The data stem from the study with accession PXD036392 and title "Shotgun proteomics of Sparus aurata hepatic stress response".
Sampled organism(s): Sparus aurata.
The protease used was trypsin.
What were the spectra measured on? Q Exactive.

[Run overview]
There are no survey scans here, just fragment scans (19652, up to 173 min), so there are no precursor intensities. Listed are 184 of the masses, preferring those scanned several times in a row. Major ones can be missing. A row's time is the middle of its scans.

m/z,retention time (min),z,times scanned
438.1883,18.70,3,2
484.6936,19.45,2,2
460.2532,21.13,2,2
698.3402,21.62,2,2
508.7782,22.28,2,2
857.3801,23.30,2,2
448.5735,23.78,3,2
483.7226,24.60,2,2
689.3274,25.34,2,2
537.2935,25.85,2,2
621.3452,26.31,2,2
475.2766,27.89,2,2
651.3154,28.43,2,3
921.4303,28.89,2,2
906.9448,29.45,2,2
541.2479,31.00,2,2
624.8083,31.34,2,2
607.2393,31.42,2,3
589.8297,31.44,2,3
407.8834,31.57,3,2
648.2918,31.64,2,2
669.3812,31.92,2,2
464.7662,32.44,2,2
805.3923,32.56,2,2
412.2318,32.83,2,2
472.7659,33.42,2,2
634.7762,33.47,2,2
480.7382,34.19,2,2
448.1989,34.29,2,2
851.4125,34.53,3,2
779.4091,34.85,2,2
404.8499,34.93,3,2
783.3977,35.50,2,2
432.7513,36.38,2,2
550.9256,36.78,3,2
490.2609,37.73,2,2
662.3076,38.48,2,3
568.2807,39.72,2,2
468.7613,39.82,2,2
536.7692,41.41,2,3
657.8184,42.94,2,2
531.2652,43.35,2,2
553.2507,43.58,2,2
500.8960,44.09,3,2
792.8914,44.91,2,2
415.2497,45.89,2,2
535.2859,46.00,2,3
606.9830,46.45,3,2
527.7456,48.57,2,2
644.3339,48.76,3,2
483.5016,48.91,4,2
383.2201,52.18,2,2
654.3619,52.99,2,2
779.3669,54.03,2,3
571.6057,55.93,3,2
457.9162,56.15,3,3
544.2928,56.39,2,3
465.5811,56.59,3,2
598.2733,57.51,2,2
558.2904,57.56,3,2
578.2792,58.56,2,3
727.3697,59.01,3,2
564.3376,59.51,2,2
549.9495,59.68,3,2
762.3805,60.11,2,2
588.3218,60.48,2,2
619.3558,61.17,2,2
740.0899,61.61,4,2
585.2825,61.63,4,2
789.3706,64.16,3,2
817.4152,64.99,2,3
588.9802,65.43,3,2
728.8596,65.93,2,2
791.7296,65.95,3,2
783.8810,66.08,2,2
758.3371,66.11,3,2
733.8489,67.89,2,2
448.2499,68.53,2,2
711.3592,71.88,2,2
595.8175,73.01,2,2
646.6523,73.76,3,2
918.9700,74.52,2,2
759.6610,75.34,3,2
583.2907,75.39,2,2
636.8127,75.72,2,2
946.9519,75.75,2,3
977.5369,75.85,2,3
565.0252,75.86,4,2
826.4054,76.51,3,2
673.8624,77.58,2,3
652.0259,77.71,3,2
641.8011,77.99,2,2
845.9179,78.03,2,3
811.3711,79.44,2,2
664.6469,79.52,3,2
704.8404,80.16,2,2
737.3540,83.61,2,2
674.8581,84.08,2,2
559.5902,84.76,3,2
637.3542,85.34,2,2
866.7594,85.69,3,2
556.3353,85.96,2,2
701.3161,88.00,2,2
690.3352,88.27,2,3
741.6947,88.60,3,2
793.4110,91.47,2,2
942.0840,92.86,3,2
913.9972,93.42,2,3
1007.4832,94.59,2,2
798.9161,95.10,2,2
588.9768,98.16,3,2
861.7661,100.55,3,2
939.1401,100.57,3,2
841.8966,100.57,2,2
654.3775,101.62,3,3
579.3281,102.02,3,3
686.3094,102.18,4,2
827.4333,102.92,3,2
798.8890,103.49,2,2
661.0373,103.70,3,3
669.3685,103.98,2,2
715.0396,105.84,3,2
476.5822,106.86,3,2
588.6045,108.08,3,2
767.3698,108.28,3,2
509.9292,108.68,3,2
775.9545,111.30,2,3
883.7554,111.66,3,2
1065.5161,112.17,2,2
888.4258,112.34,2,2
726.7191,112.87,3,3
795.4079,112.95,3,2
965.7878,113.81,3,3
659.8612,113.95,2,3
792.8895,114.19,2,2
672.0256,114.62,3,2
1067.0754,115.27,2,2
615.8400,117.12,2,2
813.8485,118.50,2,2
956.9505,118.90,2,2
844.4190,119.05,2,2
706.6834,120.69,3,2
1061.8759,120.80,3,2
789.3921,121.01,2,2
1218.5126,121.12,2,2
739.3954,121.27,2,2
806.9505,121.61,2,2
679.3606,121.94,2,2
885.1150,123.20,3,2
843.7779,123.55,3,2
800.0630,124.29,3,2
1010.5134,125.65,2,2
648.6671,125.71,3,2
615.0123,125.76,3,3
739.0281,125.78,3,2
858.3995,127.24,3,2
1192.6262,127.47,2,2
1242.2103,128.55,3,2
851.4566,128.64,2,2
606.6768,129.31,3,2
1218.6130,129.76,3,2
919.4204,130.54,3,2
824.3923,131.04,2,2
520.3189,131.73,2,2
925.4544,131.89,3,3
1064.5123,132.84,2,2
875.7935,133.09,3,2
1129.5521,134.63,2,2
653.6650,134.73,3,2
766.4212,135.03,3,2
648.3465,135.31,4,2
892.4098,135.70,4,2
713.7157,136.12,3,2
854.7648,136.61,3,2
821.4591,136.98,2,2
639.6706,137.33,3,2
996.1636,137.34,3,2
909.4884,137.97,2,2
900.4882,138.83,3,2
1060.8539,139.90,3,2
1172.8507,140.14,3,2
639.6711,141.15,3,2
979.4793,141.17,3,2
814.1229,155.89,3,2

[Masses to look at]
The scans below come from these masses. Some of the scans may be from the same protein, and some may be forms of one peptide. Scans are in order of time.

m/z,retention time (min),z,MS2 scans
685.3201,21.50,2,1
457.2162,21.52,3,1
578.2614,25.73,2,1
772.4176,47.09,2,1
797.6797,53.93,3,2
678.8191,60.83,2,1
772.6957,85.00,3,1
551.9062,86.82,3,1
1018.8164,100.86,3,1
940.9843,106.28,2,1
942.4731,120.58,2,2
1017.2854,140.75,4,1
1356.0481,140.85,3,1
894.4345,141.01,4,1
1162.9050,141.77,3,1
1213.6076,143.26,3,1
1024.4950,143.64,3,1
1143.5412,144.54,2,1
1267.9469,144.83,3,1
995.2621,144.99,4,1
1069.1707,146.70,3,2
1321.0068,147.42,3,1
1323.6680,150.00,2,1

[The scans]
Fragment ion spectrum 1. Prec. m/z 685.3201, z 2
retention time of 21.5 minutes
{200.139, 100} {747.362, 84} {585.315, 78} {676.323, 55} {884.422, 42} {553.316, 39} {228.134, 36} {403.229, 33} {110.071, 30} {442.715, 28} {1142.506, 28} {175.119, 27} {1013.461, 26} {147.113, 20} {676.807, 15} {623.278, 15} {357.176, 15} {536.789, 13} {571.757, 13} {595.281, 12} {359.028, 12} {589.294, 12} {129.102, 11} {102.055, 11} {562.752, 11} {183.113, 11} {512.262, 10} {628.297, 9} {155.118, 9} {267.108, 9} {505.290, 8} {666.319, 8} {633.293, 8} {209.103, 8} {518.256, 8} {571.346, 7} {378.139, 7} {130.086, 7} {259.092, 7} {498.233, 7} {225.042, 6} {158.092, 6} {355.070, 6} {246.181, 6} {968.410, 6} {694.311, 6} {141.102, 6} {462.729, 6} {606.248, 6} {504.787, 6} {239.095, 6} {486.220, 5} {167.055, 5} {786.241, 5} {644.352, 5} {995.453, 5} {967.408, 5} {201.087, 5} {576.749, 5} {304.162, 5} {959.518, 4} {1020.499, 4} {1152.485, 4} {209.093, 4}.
Ranked matches:
* NIEEHASADVER [0.99]
From: small monomeric GTPase (RAB8A, A0A671VIY7)
Peak assignments:
102.055 imm(E)
110.071 imm(H)
158.092 y1-NH3+
175.119 y1+
200.139 a2+
209.103 internal HA
228.134 b2+
259.092 internal EE
267.108 internal EH
304.162 y2+
357.176 b3+
403.229 y3+
442.715 y8++
486.220 b4+
498.233 y9-H2O++
518.256 y4+
562.752 y10-H2O++
571.757 y10++
589.294 y5+
595.281 a5+
606.248 b5-NH3+
623.278 b5+
628.297 y11++
666.319 a6+
676.323 y6+
676.807 precursor-NH3++
694.311 b6+
747.362 y7+
884.422 y8+
967.408 b9+
968.410 b9+ isotope
995.453 y9-H2O+
1013.461 y9+
1142.506 y10+

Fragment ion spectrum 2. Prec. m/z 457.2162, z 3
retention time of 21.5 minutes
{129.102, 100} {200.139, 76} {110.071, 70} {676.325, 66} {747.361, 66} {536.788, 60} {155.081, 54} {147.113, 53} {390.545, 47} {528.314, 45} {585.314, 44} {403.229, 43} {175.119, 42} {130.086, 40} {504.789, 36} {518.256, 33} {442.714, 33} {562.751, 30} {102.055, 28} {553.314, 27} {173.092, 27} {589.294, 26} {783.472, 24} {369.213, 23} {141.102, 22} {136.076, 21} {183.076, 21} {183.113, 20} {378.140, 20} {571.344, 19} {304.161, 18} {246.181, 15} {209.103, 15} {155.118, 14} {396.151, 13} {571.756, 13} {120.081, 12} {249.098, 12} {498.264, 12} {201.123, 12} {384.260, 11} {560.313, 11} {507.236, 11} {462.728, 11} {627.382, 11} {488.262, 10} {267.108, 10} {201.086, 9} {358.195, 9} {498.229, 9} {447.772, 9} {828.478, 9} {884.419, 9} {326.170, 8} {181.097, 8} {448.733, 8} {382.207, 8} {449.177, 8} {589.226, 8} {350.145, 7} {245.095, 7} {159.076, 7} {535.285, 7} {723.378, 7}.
The same neutral mass as scan 1, at another charge and at about the same time. Shared peaks include scan 1's y3+, y4+, y5+, y6+, y7+, y8+, y8++ and y10++.
Ranked matches:
* NIEEHASADVER [0.99]
From: small monomeric GTPase (RAB8A, A0A671VIY7)
Peak assignments:
102.055 imm(E)
110.071 imm(H)
175.119 y1+
200.139 a2+
304.161 y2+
378.140 internal EEH-H2O
396.151 internal EEH
403.229 y3+
442.714 y8++
498.229 y9-H2O++
507.236 y9++
518.256 y4+
562.751 y10-H2O++
571.756 y10++
589.294 y5+
676.325 y6+
747.361 y7+
884.419 y8+

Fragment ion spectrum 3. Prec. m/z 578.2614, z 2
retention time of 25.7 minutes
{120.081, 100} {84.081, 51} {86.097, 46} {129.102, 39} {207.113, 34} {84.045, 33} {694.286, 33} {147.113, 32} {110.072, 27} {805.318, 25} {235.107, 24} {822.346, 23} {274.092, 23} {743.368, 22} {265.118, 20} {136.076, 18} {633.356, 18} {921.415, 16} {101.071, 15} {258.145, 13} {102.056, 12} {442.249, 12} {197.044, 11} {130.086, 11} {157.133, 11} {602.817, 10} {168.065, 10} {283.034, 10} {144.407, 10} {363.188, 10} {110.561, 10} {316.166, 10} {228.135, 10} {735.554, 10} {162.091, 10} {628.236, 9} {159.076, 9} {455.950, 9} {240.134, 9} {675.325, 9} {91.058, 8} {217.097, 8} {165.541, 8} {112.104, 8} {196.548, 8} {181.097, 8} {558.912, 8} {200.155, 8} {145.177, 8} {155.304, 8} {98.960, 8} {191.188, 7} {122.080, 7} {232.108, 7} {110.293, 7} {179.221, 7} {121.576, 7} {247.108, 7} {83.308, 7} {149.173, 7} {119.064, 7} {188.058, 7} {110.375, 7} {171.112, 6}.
Ranked matches:
* FSVQSDESEK [0.99]
From: Butyrophilin subfamily 3 member A2-like (LOC115590460, A0A671UZ58)
Peak assignments:
84.045 imm(E-H2O)
84.081 imm(K-NH3)
101.071 imm(Q)
102.056 imm(E)
120.081 imm(F)
129.102 y1-H2O+
130.086 y1-NH3+
147.113 y1+
207.113 a2+
217.097 b2-H2O+
235.107 b2+
258.145 y2-H2O+
316.166 b3-H2O+
363.188 y3+
694.286 y6+
805.318 y7-NH3+
822.346 y7+
921.415 y8+

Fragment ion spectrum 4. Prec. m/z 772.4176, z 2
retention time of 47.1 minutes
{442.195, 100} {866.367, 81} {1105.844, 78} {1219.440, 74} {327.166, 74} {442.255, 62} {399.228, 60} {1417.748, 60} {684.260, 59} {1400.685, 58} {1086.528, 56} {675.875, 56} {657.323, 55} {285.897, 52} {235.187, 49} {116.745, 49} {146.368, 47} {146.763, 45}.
Ranked matches: no confident match

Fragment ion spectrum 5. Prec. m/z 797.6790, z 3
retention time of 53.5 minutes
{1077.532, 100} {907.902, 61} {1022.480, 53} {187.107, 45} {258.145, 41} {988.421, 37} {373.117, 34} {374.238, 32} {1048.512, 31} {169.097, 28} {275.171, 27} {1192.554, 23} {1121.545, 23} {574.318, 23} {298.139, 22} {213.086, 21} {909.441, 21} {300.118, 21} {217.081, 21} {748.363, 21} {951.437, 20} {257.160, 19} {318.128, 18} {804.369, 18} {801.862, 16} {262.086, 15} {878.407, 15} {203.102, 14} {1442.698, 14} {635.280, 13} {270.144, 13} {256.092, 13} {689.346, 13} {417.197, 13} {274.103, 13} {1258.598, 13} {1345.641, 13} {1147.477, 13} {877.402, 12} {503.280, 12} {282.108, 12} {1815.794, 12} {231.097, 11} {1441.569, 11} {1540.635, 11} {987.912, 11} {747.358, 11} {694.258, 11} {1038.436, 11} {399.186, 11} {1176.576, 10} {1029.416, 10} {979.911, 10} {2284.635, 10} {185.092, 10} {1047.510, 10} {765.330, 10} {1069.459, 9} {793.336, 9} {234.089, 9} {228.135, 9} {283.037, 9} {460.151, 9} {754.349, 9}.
Ranked matches:
* VSETC(+57.02)PDC(+57.02)PSHVAFDN(+0.98)AEVQK [0.99]
From: Fetuin B (LOC115591718, A0A671VS13)
Peak assignments:
169.097 b2-H2O+
185.092 internal PS
187.107 b2+
203.102 internal ET-CO
213.086 internal PD
217.081 internal SE
228.135 internal VQ
231.097 internal ET
234.089 internal TC(+57.02)-CO
257.160 y2-H2O+
258.145 y2-NH3+
262.086 internal TC(+57.02)
275.171 y2+
298.139 b3-H2O+
300.118 internal SET-H2O
318.128 internal SET
373.117 internal C(+57.02)PD
374.238 y3+
399.186 b4-H2O+
417.197 b4+
460.151 internal DC(+57.02)PS
503.280 y4+
574.318 y5+
689.346 y6+
694.258 internal PDC(+57.02)PSH
801.862 y14++
804.369 y7+
907.902 y16++
951.437 y8+
987.912 y17++
1022.480 y9+
1038.436 y18++
1121.545 y10+
1258.598 y11+
1345.641 y12+
1442.698 y13+

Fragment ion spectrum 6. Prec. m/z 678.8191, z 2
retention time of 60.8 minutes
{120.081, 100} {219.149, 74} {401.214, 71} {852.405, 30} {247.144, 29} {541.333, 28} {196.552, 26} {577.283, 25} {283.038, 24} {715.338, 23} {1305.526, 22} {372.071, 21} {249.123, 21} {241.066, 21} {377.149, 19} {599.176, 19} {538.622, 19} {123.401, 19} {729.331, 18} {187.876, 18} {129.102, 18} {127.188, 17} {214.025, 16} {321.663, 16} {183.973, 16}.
Ranked matches:
* VFEEFQTAEEK [0.90]
From: Tropomyosin 1 (TPM1, A0A671XVK0)
Peak assignments:
120.081 imm(F)
129.102 y1-H2O+
219.149 a2+
247.144 b2+
577.283 y5+
852.405 y7+

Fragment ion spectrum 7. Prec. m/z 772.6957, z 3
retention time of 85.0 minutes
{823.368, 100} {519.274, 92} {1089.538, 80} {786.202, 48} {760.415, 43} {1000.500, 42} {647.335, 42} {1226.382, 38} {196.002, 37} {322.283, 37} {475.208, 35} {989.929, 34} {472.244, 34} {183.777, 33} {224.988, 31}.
Ranked matches:
* EGHQVSNAFEGAAEELQGSEVK [0.60]
From: Zgc:136472 (zgc:136472, A0A671XCP7), if the peptide is right
Peak assignments:
519.274 y5+
647.335 y6+
760.415 y7+
823.368 b8+
1000.500 y9-H2O+
1089.538 y10+

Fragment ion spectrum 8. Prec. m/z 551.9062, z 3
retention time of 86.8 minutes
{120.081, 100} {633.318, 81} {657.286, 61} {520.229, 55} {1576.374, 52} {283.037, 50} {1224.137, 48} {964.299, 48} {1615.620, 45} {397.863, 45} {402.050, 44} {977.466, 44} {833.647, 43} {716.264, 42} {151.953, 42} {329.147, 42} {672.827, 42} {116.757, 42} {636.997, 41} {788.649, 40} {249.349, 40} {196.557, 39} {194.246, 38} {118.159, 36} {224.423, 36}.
Ranked matches:
* QAMEWFGFHGGAC(+57.02)R [0.60]
From: 4-hydroxy-2-oxoglutarate aldolase, mitochondrial (HOGA1, A0A671WT36), if the peptide is right
Peak assignments:
120.081 imm(F)
329.147 y6++
520.229 y5+
657.286 y6+

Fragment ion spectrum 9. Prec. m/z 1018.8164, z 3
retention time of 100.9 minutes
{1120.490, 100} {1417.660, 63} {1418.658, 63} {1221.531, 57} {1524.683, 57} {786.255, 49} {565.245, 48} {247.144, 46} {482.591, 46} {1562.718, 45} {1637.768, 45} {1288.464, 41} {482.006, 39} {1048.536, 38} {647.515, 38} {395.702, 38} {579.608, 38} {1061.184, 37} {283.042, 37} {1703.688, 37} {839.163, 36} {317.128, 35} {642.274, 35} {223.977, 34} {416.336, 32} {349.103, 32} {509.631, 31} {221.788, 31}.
Ranked matches:
* VFIFQAC(+57.02)RGDQSDIPVTPC(+57.02)AAGVSESDK [0.60]
From: Caspase-6 (CASP6, A0A671WS89), if the peptide is right
Peak assignments:
247.144 b2+
565.245 y5+
1120.490 y11+
1221.531 y12+
1417.660 y14+
1418.658 y14+ isotope
1524.683 b13+
1637.768 b14+

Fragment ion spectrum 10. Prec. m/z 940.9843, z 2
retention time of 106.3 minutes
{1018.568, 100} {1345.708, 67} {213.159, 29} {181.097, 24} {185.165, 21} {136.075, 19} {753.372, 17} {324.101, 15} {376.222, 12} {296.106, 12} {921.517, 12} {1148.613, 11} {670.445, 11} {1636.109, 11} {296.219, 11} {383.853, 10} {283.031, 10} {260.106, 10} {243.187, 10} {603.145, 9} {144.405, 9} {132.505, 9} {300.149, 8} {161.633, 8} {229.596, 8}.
Ranked matches:
* VIYC(+57.02)PTEPGNYIVSIR [0.90]
From: Filamin B (FLNB, A0A671XU40)
Peak assignments:
136.075 imm(Y)
185.165 a2+
213.159 b2+
296.106 internal YC(+57.02)-CO
324.101 internal YC(+57.02)
376.222 b3+
753.372 y13++
921.517 y8+
1018.568 y9+
1345.708 y12+

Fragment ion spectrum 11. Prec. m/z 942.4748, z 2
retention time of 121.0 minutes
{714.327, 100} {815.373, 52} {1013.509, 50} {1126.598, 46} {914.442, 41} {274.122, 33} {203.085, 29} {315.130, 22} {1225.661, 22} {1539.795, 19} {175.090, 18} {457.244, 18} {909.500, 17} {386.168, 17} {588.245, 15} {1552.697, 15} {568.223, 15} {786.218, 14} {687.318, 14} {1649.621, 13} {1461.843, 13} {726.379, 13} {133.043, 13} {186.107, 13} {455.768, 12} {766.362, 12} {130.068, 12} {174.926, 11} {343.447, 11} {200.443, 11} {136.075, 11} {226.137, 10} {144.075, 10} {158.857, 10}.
Ranked matches:
* MAAAGADAVLVVTPC(+57.02)FYK [0.99]
From: 4-hydroxy-2-oxoglutarate aldolase, mitochondrial (HOGA1, A0A671WT36)
Peak assignments:
133.043 imm(C(cam))
136.075 imm(Y)
175.090 a2+
203.085 b2+
274.122 b3+
315.130 internal AGAD
457.244 y3+
568.223 internal PC(+57.02)FY
588.245 b7+
714.327 y5+
815.373 y6+
914.442 y7+
1013.509 y8+
1126.598 y9+
1225.661 y10+
1539.795 y14+

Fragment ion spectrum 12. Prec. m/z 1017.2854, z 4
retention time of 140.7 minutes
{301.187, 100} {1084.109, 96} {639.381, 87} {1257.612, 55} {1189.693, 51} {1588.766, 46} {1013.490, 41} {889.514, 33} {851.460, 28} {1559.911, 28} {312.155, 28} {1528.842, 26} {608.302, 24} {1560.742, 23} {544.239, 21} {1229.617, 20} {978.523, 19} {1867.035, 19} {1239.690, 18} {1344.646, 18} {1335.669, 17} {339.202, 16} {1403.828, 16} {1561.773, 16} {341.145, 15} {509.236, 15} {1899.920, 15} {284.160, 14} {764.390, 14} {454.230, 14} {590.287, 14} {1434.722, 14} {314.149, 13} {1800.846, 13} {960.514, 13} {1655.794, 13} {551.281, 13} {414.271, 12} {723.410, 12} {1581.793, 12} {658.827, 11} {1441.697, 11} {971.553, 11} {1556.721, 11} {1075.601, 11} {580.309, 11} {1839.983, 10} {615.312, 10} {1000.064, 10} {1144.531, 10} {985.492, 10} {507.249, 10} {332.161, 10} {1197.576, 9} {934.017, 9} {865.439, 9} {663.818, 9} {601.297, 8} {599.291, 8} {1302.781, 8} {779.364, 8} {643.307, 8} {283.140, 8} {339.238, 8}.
Ranked matches:
* MLPAMDRPMTLPSFPDVPAGGPEVGVTLPLKPDPQIPGK [0.85]
From: Fetuin B (LOC115591718, A0A671VS13)
Peak assignments:
283.140 internal PAGG
284.160 y3-NH3+
301.187 y3+
312.155 internal PDV
314.149 internal PSF-H2O
332.161 internal PSF
339.202 internal PQI
339.238 internal PLK
341.145 internal DPQ
414.271 y4+
454.230 internal DPQI
509.236 internal PAGGPE
544.239 internal PSFPD
551.281 internal PDPQI
639.381 y6+
643.307 internal PSFPDV
851.460 y8+
971.553 y19++
1000.064 y20++
1084.109 y22++
1144.531 b10+
1189.693 y11+
1229.617 a11+
1239.690 y25++
1257.612 b11+
1302.781 y12+
1403.828 y13+
1441.697 b13+
1559.911 y15+
1588.766 b14+
1800.846 b16+
1899.920 b17+

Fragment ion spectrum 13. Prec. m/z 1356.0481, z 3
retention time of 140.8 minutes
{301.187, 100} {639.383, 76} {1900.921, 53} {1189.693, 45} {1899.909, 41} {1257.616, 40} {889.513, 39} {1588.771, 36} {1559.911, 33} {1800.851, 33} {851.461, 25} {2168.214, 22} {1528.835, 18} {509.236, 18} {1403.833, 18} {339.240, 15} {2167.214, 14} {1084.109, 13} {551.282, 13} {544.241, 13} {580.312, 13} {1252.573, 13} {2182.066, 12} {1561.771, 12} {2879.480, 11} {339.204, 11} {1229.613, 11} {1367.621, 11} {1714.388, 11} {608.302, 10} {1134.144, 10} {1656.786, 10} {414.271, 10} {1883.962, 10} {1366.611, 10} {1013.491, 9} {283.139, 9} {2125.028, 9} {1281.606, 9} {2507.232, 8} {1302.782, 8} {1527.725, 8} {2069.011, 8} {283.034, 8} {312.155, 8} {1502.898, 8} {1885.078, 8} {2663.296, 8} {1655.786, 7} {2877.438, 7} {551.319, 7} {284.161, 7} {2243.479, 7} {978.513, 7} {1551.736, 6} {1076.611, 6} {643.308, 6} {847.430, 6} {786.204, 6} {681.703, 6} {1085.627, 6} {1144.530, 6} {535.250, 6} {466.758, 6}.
Same neutral mass as scan 12, in a different charge state and at about the same time. Recurring here: that scan's y4+, y6+, y8+, y11+, y12+, y13+, y15+ and y22++.
Ranked matches:
* MLPAMDRPMTLPSFPDVPAGGPEVGVTLPLKPDPQIPGK [0.90]
From: Fetuin B (LOC115591718, A0A671VS13)
Peak assignments:
283.139 internal PAGG
284.161 y3-NH3+
301.187 y3+
312.155 internal PDV
339.204 internal PQI
339.240 internal PLK
414.271 y4+
509.236 internal PAGGPE
544.241 internal PSFPD
551.282 internal PDPQI
551.319 internal PLKPD
639.383 y6+
643.308 internal PSFPDV
851.461 y8+
1084.109 y22++
1144.530 b10+
1189.693 y11+
1229.613 a11+
1257.616 b11+
1302.782 y12+
1403.833 y13+
1502.898 y14+
1559.911 y15+
1588.771 b14+
1714.388 b33++
1800.851 b16+
1885.078 y18+
1899.909 b17+
1900.921 b17+ isotope
2125.028 b20+
2167.214 y22+
2168.214 y22+ isotope
2182.066 b21+
2507.232 b24+
2663.296 b26+
2877.438 b28+

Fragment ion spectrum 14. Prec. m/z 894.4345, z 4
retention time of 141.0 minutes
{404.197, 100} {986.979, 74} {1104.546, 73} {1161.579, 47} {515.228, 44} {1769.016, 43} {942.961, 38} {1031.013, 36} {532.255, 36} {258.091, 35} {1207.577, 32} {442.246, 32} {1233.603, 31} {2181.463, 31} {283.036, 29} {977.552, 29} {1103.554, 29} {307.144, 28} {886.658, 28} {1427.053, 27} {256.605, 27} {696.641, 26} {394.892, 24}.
Ranked matches:
* KFDLSQDVIDFTGHSLALYRTDEYLDQPC(+57.02)K [0.60]
From: Rab GDP dissociation inhibitor (GDI2, A0A671WSN2), if the peptide is right
Peak assignments:
307.144 y2+
404.197 y3+
515.228 y4-NH3+
532.255 y4+
942.961 y15++
1161.579 b10+
1207.577 y20++

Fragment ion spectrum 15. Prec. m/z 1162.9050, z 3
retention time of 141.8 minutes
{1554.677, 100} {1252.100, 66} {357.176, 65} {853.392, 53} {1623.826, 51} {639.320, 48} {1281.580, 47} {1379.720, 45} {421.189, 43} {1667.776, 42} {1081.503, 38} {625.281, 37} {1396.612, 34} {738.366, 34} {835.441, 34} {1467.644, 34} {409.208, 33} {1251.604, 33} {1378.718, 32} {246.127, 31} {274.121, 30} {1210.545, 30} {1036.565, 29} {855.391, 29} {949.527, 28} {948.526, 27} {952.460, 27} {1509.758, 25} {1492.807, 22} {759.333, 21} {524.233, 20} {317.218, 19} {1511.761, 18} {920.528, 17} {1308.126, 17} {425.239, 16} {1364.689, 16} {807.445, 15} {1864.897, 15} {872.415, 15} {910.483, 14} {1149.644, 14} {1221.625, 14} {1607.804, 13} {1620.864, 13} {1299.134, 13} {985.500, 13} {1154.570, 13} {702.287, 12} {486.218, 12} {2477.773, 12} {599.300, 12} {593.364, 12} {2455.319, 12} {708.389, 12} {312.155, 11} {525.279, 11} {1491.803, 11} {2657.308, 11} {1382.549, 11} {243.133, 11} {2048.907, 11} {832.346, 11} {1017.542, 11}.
Ranked matches:
* LNELEC(+57.02)LLPARAENPVISADAEEVDLTDFDK [0.98]
From: DnaJ homolog subfamily A member 2 (DNAJA2, A0A671VM37)
Peak assignments:
243.133 internal EL
246.127 internal C(+57.02)L-CO
274.121 internal C(+57.02)L
357.176 b3+
409.208 y3+
486.218 internal NELE
524.233 y4+
525.279 internal PARAE
599.300 b5+
625.281 y5+
639.320 internal PARAEN
738.366 y6+
759.333 b6+
853.392 y7+
855.391 b7-NH3+
872.415 b7+
952.460 y8+
985.500 b8+
1081.503 y9+
1210.545 y10+
1251.604 y23++
1252.100 y23++ isotope
1281.580 y11+
1299.134 y24-H2O++
1364.689 y25++
1396.612 y12+
1467.644 y13+
1509.758 b13+
1554.677 y14+
1623.826 b14+
1667.776 y15+

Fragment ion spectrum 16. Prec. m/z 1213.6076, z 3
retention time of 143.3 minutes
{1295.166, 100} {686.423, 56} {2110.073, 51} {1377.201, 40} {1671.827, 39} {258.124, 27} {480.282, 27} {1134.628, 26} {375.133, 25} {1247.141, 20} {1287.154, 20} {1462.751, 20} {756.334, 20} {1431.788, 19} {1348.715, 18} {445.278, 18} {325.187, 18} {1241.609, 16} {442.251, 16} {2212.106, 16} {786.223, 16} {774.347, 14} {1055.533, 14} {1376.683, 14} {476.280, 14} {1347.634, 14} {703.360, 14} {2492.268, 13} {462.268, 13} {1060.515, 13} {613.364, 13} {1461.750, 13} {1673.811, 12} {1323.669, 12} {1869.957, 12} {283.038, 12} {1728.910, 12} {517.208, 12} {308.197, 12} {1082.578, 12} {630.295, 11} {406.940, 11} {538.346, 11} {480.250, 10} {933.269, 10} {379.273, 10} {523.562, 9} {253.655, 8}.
Ranked matches:
* AAAGMDLSGIYPPIATPFTATEDVDYQRLEANLK [0.90]
From: 4-hydroxy-2-oxoglutarate aldolase, mitochondrial (HOGA1, A0A671WT36)
Peak assignments:
308.197 internal PPI
375.133 internal AGMD
445.278 y4+
480.282 internal PPIAT
517.208 b6+
630.295 b7+
756.334 b9-H2O+
774.347 b9+
1055.533 y18++
1134.628 y9+
1295.166 y23++
1348.715 y11+
1461.750 y26++
2492.268 y22+

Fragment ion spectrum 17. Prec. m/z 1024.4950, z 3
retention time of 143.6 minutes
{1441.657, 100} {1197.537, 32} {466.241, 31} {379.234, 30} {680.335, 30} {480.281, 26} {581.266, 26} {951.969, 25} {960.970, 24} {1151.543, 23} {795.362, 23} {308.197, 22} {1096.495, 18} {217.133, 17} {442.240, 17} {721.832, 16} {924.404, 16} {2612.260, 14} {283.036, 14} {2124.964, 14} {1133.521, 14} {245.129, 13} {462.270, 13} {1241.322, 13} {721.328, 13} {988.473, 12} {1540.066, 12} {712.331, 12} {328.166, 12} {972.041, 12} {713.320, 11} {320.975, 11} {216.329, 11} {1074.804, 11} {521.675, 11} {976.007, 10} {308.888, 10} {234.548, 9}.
Ranked matches:
* TAAAGMDLSGIYPPIATPFTATEDVDYQR [0.90]
From: 4-hydroxy-2-oxoglutarate aldolase, mitochondrial (HOGA1, A0A671WT36)
Peak assignments:
217.133 internal PF-CO
245.129 internal PF
308.197 internal PPI
379.234 internal PPIA
466.241 y3+
480.281 internal PPIAT
581.266 y4+
680.335 y5+
712.331 y12-H2O++
721.328 y12++
721.832 y12++ isotope
795.362 y6+
924.404 y7+
951.969 y17-H2O++
960.970 y17++
988.473 b11+
1096.495 y9+
1133.521 b12-H2O+
1151.543 b12+
1197.537 y10+
1441.657 y12+

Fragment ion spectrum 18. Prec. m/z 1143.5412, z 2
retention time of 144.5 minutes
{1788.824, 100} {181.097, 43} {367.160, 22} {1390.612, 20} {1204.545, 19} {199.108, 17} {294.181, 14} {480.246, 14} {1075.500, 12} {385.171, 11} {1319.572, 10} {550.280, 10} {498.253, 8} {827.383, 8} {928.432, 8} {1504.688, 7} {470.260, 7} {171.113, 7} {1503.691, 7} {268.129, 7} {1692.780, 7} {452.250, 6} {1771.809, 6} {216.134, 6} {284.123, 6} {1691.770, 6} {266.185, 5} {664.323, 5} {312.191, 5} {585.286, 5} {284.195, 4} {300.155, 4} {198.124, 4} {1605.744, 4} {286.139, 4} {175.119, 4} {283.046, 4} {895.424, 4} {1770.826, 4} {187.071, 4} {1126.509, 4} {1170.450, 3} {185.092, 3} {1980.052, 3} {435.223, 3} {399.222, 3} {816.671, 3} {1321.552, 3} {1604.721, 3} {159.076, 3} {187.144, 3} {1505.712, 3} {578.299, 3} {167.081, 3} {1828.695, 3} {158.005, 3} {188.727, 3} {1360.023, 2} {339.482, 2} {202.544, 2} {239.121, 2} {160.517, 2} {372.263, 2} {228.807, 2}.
Ranked matches:
* GEPTIPSTLADEFTYNPFMR [0.99]
From: Hydroxyacylglutathione hydrolase, mitochondrial (HAGH, A0A671YDA6)
Peak assignments:
159.076 a2+
167.081 internal PS-H2O
171.113 internal PT-CO
175.119 y1+
181.097 internal PT-H2O
185.092 internal PS
187.071 b2+
199.108 internal PT
268.129 internal PST-H2O
284.123 b3+
286.139 internal PST
294.181 internal PTI-H2O
300.155 internal LAD
312.191 internal PTI
367.160 b4-H2O+
385.171 b4+
399.222 internal TIPS
470.260 a5+
480.246 b5-H2O+
498.253 b5+
550.280 y4+
585.286 internal PSTLAD
664.323 y5+
827.383 y6+
928.432 y7+
1075.500 y8+
1204.545 y9+
1319.572 y10+
1390.612 y11+
1503.691 y12+
1504.688 y12+ isotope
1691.770 y14+
1692.780 y14+ isotope
1770.826 y15-H2O+
1771.809 y15-NH3+
1788.824 y15+

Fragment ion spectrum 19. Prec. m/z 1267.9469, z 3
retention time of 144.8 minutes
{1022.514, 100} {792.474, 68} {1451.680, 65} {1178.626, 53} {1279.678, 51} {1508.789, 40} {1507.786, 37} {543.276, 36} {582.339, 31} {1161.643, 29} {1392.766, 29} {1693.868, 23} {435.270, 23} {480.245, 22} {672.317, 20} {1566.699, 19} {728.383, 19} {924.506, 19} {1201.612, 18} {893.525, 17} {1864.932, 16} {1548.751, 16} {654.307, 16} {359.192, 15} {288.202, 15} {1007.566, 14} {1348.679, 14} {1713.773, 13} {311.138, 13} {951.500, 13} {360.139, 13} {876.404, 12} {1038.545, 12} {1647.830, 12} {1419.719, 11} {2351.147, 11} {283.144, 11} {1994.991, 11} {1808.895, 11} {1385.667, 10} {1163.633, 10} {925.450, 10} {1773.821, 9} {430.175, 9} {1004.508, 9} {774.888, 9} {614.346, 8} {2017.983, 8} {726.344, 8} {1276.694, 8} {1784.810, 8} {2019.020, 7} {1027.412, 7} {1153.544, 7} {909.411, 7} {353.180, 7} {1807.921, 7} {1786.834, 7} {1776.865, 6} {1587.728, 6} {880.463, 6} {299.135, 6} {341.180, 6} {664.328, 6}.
Ranked matches:
* MVLNRNPVNYFAEVEQLAFDPSNMPPGVEPSPDK [0.99]
From: Catalase (CAT, M9P0A8)
Peak assignments:
283.144 internal YF-CO
299.135 internal PSN
311.138 internal YF
341.180 y3-H2O+
359.192 y3+
430.175 internal PSNM
480.245 internal PPGVE
543.276 y5+
614.346 b5+
654.307 y6-H2O+
672.317 y6+
726.344 y14++
728.383 b6+
774.888 b13++
924.506 b8+
925.450 y9+
1004.508 y10-H2O+
1022.514 y10+
1038.545 b9+
1153.544 y11+
1201.612 b10+
1348.679 b11+
1419.719 b12+
1451.680 y14+
1548.751 b13+
1566.699 y15+
1647.830 b14+
1713.773 y16+
1776.865 b15+
1784.810 y17+
2351.147 b20+

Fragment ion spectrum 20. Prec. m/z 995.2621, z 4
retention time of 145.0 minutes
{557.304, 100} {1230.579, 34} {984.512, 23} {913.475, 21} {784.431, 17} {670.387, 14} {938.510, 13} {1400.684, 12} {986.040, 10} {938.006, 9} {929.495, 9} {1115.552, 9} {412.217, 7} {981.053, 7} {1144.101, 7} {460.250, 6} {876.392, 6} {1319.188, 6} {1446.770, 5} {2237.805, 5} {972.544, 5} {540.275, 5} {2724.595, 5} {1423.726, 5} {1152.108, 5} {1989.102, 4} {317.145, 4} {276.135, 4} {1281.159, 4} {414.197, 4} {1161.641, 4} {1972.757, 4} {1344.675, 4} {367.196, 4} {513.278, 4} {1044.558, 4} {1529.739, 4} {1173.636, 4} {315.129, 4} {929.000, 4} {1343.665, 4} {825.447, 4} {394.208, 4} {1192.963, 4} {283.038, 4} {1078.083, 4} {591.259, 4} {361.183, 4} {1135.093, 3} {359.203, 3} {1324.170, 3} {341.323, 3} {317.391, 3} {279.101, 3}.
Ranked matches:
* QTSIPIEHRVPFLEINIPSMFQGIDMAENLPTSPR [0.90]
From: Sulfotransferase (LOC115584909, A0A671VKS3)
Peak assignments:
276.135 internal FQ
315.129 internal AEN
317.145 b3+
359.203 y3+
412.217 b4-H2O+
414.197 internal QGID
460.250 y4+
540.275 y5-NH3+
557.304 y5+
591.259 internal PSMFQ
670.387 y6+
784.431 y7+
913.475 y8+
929.000 b16-H2O++
929.495 b16-NH3++
938.006 b16++
938.510 b16++ isotope
984.512 y9+
986.040 b17-NH3++
1044.558 b9-H2O+
1078.083 b19-NH3++
1115.552 y10+
1152.108 b20++
1161.641 b10+
1230.579 y11+
1281.159 b22-NH3++
1343.665 y12+
1344.675 y12+ isotope
1400.684 y13+
1423.726 b25-NH3++

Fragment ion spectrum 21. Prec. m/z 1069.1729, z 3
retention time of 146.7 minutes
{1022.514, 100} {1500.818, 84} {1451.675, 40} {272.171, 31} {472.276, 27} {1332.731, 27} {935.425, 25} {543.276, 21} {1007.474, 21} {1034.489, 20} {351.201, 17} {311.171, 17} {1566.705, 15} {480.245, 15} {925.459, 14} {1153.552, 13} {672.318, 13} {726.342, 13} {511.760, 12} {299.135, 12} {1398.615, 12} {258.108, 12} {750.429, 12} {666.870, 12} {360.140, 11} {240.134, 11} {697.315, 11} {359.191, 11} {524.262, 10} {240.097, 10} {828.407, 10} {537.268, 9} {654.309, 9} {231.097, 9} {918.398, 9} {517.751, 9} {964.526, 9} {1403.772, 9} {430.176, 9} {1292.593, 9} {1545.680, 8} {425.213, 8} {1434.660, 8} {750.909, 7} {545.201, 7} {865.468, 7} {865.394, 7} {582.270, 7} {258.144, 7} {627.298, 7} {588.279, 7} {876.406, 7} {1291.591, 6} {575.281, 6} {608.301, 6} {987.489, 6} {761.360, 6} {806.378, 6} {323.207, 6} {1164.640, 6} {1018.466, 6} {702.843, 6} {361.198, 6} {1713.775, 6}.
Ranked matches:
* NPVNYFAEVEQLAFDP(+15.99)SNMPPGVEPSPDK isolated at M+1 [0.70]
* NPVNYFAEVEQLAFDPSNM(+15.99)PPGVEPSPDK isolated at M+1 [0.20]
Positional isomers that this scan does not fully resolve.
From: Catalase (CAT, M9P0A8)
Peak assignments (best match):
311.171 b3+
351.201 internal PPGV
359.191 y3+
425.213 b4+
430.176 internal SNMP
480.245 internal PPGVE
511.760 y10++
543.276 y5+
588.279 b5+
654.309 y6-H2O+
672.318 y6+
806.378 b7+
828.407 y8+
865.394 y16++
918.398 b8-NH3+
925.459 y9+
935.425 b8+
1022.514 y10+
1034.489 b9+
1153.552 y11+
1291.591 b11+
1292.593 b11+ isotope

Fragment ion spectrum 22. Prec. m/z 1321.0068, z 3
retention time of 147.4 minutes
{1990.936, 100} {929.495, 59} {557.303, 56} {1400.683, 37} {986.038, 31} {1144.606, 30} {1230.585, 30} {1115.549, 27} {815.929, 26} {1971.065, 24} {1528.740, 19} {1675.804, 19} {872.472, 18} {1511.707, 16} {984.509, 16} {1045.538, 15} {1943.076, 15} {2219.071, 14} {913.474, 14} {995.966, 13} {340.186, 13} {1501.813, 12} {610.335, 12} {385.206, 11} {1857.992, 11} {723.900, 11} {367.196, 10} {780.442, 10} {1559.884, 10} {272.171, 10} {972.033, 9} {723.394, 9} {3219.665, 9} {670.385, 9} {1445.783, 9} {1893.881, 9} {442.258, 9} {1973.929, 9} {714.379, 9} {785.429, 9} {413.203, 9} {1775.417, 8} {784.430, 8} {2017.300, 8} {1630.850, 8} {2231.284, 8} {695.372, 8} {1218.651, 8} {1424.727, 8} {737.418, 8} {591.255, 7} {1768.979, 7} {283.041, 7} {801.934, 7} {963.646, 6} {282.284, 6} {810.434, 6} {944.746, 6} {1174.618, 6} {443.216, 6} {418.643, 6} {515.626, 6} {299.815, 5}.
Against scan 20, this peptide measures about 17.02 Da lighter. The peaks in common include scan 20's y5+, y6+, y7+, y8+, y9+, y10+, y11+ and y13+. Shifted by that mass, divided by the ion's charge: that scan's b10+ to 1144.606, b16++ to 929.495.
Ranked matches:
* (-17.03)-QTSIPIEHRVPFLEINIPSMFQGIDMAENLPTSPR [0.99]
From: Sulfotransferase (LOC115584909, A0A671VKS3)
Peak assignments:
272.171 y2+
340.186 internal PIE
385.206 a4+
413.203 b4+
557.303 y5+
591.255 internal PSMFQ
670.385 y6+
714.379 internal PFLEIN
784.430 y7+
815.929 b14++
872.472 b15++
913.474 y8+
929.495 b16++
984.509 y9+
986.038 b17++
995.966 y18++
1045.538 b9+
1115.549 y10+
1144.606 b10+
1230.585 y11+
1400.683 y13+
1501.813 b13+
1511.707 y14-NH3+
1528.740 y14+
1630.850 b14+
1675.804 y15+
1857.992 b16+
1893.881 y17+
1943.076 a17+
1971.065 b17+
1990.936 y18+

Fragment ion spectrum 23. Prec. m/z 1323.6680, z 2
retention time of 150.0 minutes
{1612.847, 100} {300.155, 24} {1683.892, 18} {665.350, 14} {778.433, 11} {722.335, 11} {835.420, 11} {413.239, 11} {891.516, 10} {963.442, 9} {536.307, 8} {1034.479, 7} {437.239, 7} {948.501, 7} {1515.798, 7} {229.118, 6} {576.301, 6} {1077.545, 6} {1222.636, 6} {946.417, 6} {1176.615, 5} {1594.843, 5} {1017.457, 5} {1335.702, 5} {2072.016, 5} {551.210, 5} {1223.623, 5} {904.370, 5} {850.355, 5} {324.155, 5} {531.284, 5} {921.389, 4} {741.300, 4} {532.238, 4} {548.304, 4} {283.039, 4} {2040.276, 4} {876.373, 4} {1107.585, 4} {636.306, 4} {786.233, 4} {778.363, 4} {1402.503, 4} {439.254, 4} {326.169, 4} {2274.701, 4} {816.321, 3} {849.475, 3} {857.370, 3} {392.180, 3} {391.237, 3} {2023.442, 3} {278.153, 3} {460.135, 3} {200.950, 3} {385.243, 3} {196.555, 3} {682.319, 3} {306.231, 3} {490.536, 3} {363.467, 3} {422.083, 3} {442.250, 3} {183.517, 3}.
Ranked matches:
* ALDLYSDNAAPPELVEILSEDIMK [0.99]
From: Protein disulfide-isomerase A6 (PDIA6, A0A671WDS1)
Peak assignments:
229.118 internal LD
278.153 y2+
300.155 b3+
324.155 internal PPE
385.243 a4+
391.237 y3+
392.180 internal DLY
413.239 b4+
437.239 internal PPEL
439.254 internal PELV
536.307 internal PPELV
548.304 a5+
576.301 b5+
665.350 internal PPELVE
722.335 y6+
778.363 b7+
835.420 y7+
946.417 b9-NH3+
948.501 y8+
963.442 b9+
1017.457 b10-NH3+
1034.479 b10+
1077.545 y9+
1176.615 y10+
1515.798 y13+
1594.843 y14-H2O+
1612.847 y14+
1683.892 y15+

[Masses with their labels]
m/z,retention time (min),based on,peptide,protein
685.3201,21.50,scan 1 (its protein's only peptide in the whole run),NIEEHASADVER,RAB8A (rests on one peptide)
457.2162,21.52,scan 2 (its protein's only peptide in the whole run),NIEEHASADVER,RAB8A (rests on one peptide)
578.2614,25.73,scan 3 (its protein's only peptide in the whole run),FSVQSDESEK,Butyrophilin subfamily 3 member A2-like (A0A671UZ58) (rests on one peptide)
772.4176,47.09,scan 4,unknown,-
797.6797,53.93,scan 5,VSETC(+57.02)PDC(+57.02)PSHVAFDN(+0.98)AEVQK,Fetuin B (A0A671VS13)
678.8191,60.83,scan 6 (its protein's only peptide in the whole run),VFEEFQTAEEK,TPM1 (rests on one peptide)
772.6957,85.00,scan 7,EGHQVSNAFEGAAEELQGSEVK (uncertain),"Zgc:136472 (A0A671XCP7), if the peptide is right"
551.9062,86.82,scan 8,QAMEWFGFHGGAC(+57.02)R (uncertain),"HOGA1, if the peptide is right"
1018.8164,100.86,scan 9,VFIFQAC(+57.02)RGDQSDIPVTPC(+57.02)AAGVSESDK (uncertain),"CASP6, if the peptide is right"
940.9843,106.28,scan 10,VIYC(+57.02)PTEPGNYIVSIR,FLNB
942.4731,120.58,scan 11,MAAAGADAVLVVTPC(+57.02)FYK,HOGA1
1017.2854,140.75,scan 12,MLPAMDRPMTLPSFPDVPAGGPEVGVTLPLKPDPQIPGK,Fetuin B (A0A671VS13)
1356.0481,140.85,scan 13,MLPAMDRPMTLPSFPDVPAGGPEVGVTLPLKPDPQIPGK,Fetuin B (A0A671VS13)
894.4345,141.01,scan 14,KFDLSQDVIDFTGHSLALYRTDEYLDQPC(+57.02)K (uncertain),"GDI2, if the peptide is right"
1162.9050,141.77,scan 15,LNELEC(+57.02)LLPARAENPVISADAEEVDLTDFDK,DNAJA2
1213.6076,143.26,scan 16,AAAGMDLSGIYPPIATPFTATEDVDYQRLEANLK,HOGA1
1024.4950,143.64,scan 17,TAAAGMDLSGIYPPIATPFTATEDVDYQR,HOGA1
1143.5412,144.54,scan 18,GEPTIPSTLADEFTYNPFMR,HAGH
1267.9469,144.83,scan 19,MVLNRNPVNYFAEVEQLAFDPSNMPPGVEPSPDK,CAT
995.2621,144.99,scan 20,QTSIPIEHRVPFLEINIPSMFQGIDMAENLPTSPR,Sulfotransferase (A0A671VKS3)
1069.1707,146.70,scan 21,NPVNYFAEVEQLAFDP(+15.99)SNMPPGVEPSPDK isolated at M+1 (site uncertain),CAT
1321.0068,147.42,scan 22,(-17.03)-QTSIPIEHRVPFLEINIPSMFQGIDMAENLPTSPR,Sulfotransferase (A0A671VKS3)
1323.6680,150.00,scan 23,ALDLYSDNAAPPELVEILSEDIMK,PDIA6

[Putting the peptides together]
- Scans 5, 12 and 13: 2 peptides of Fetuin B (LOC115591718, A0A671VS13). These scans cover residues 228-248 and 514-552 of its 592 residues.
- Scans 11, 16 and 17: 3 peptides of 4-hydroxy-2-oxoglutarate aldolase, mitochondrial (HOGA1, A0A671WT36). These scans cover residues 29-63 and 126-143 of its 328 residues. Scan 8 may belong here too.
- Scans 19 and 21: 2 peptides of Catalase (CAT, M9P0A8). These scans cover residues 316-349 of its 529 residues.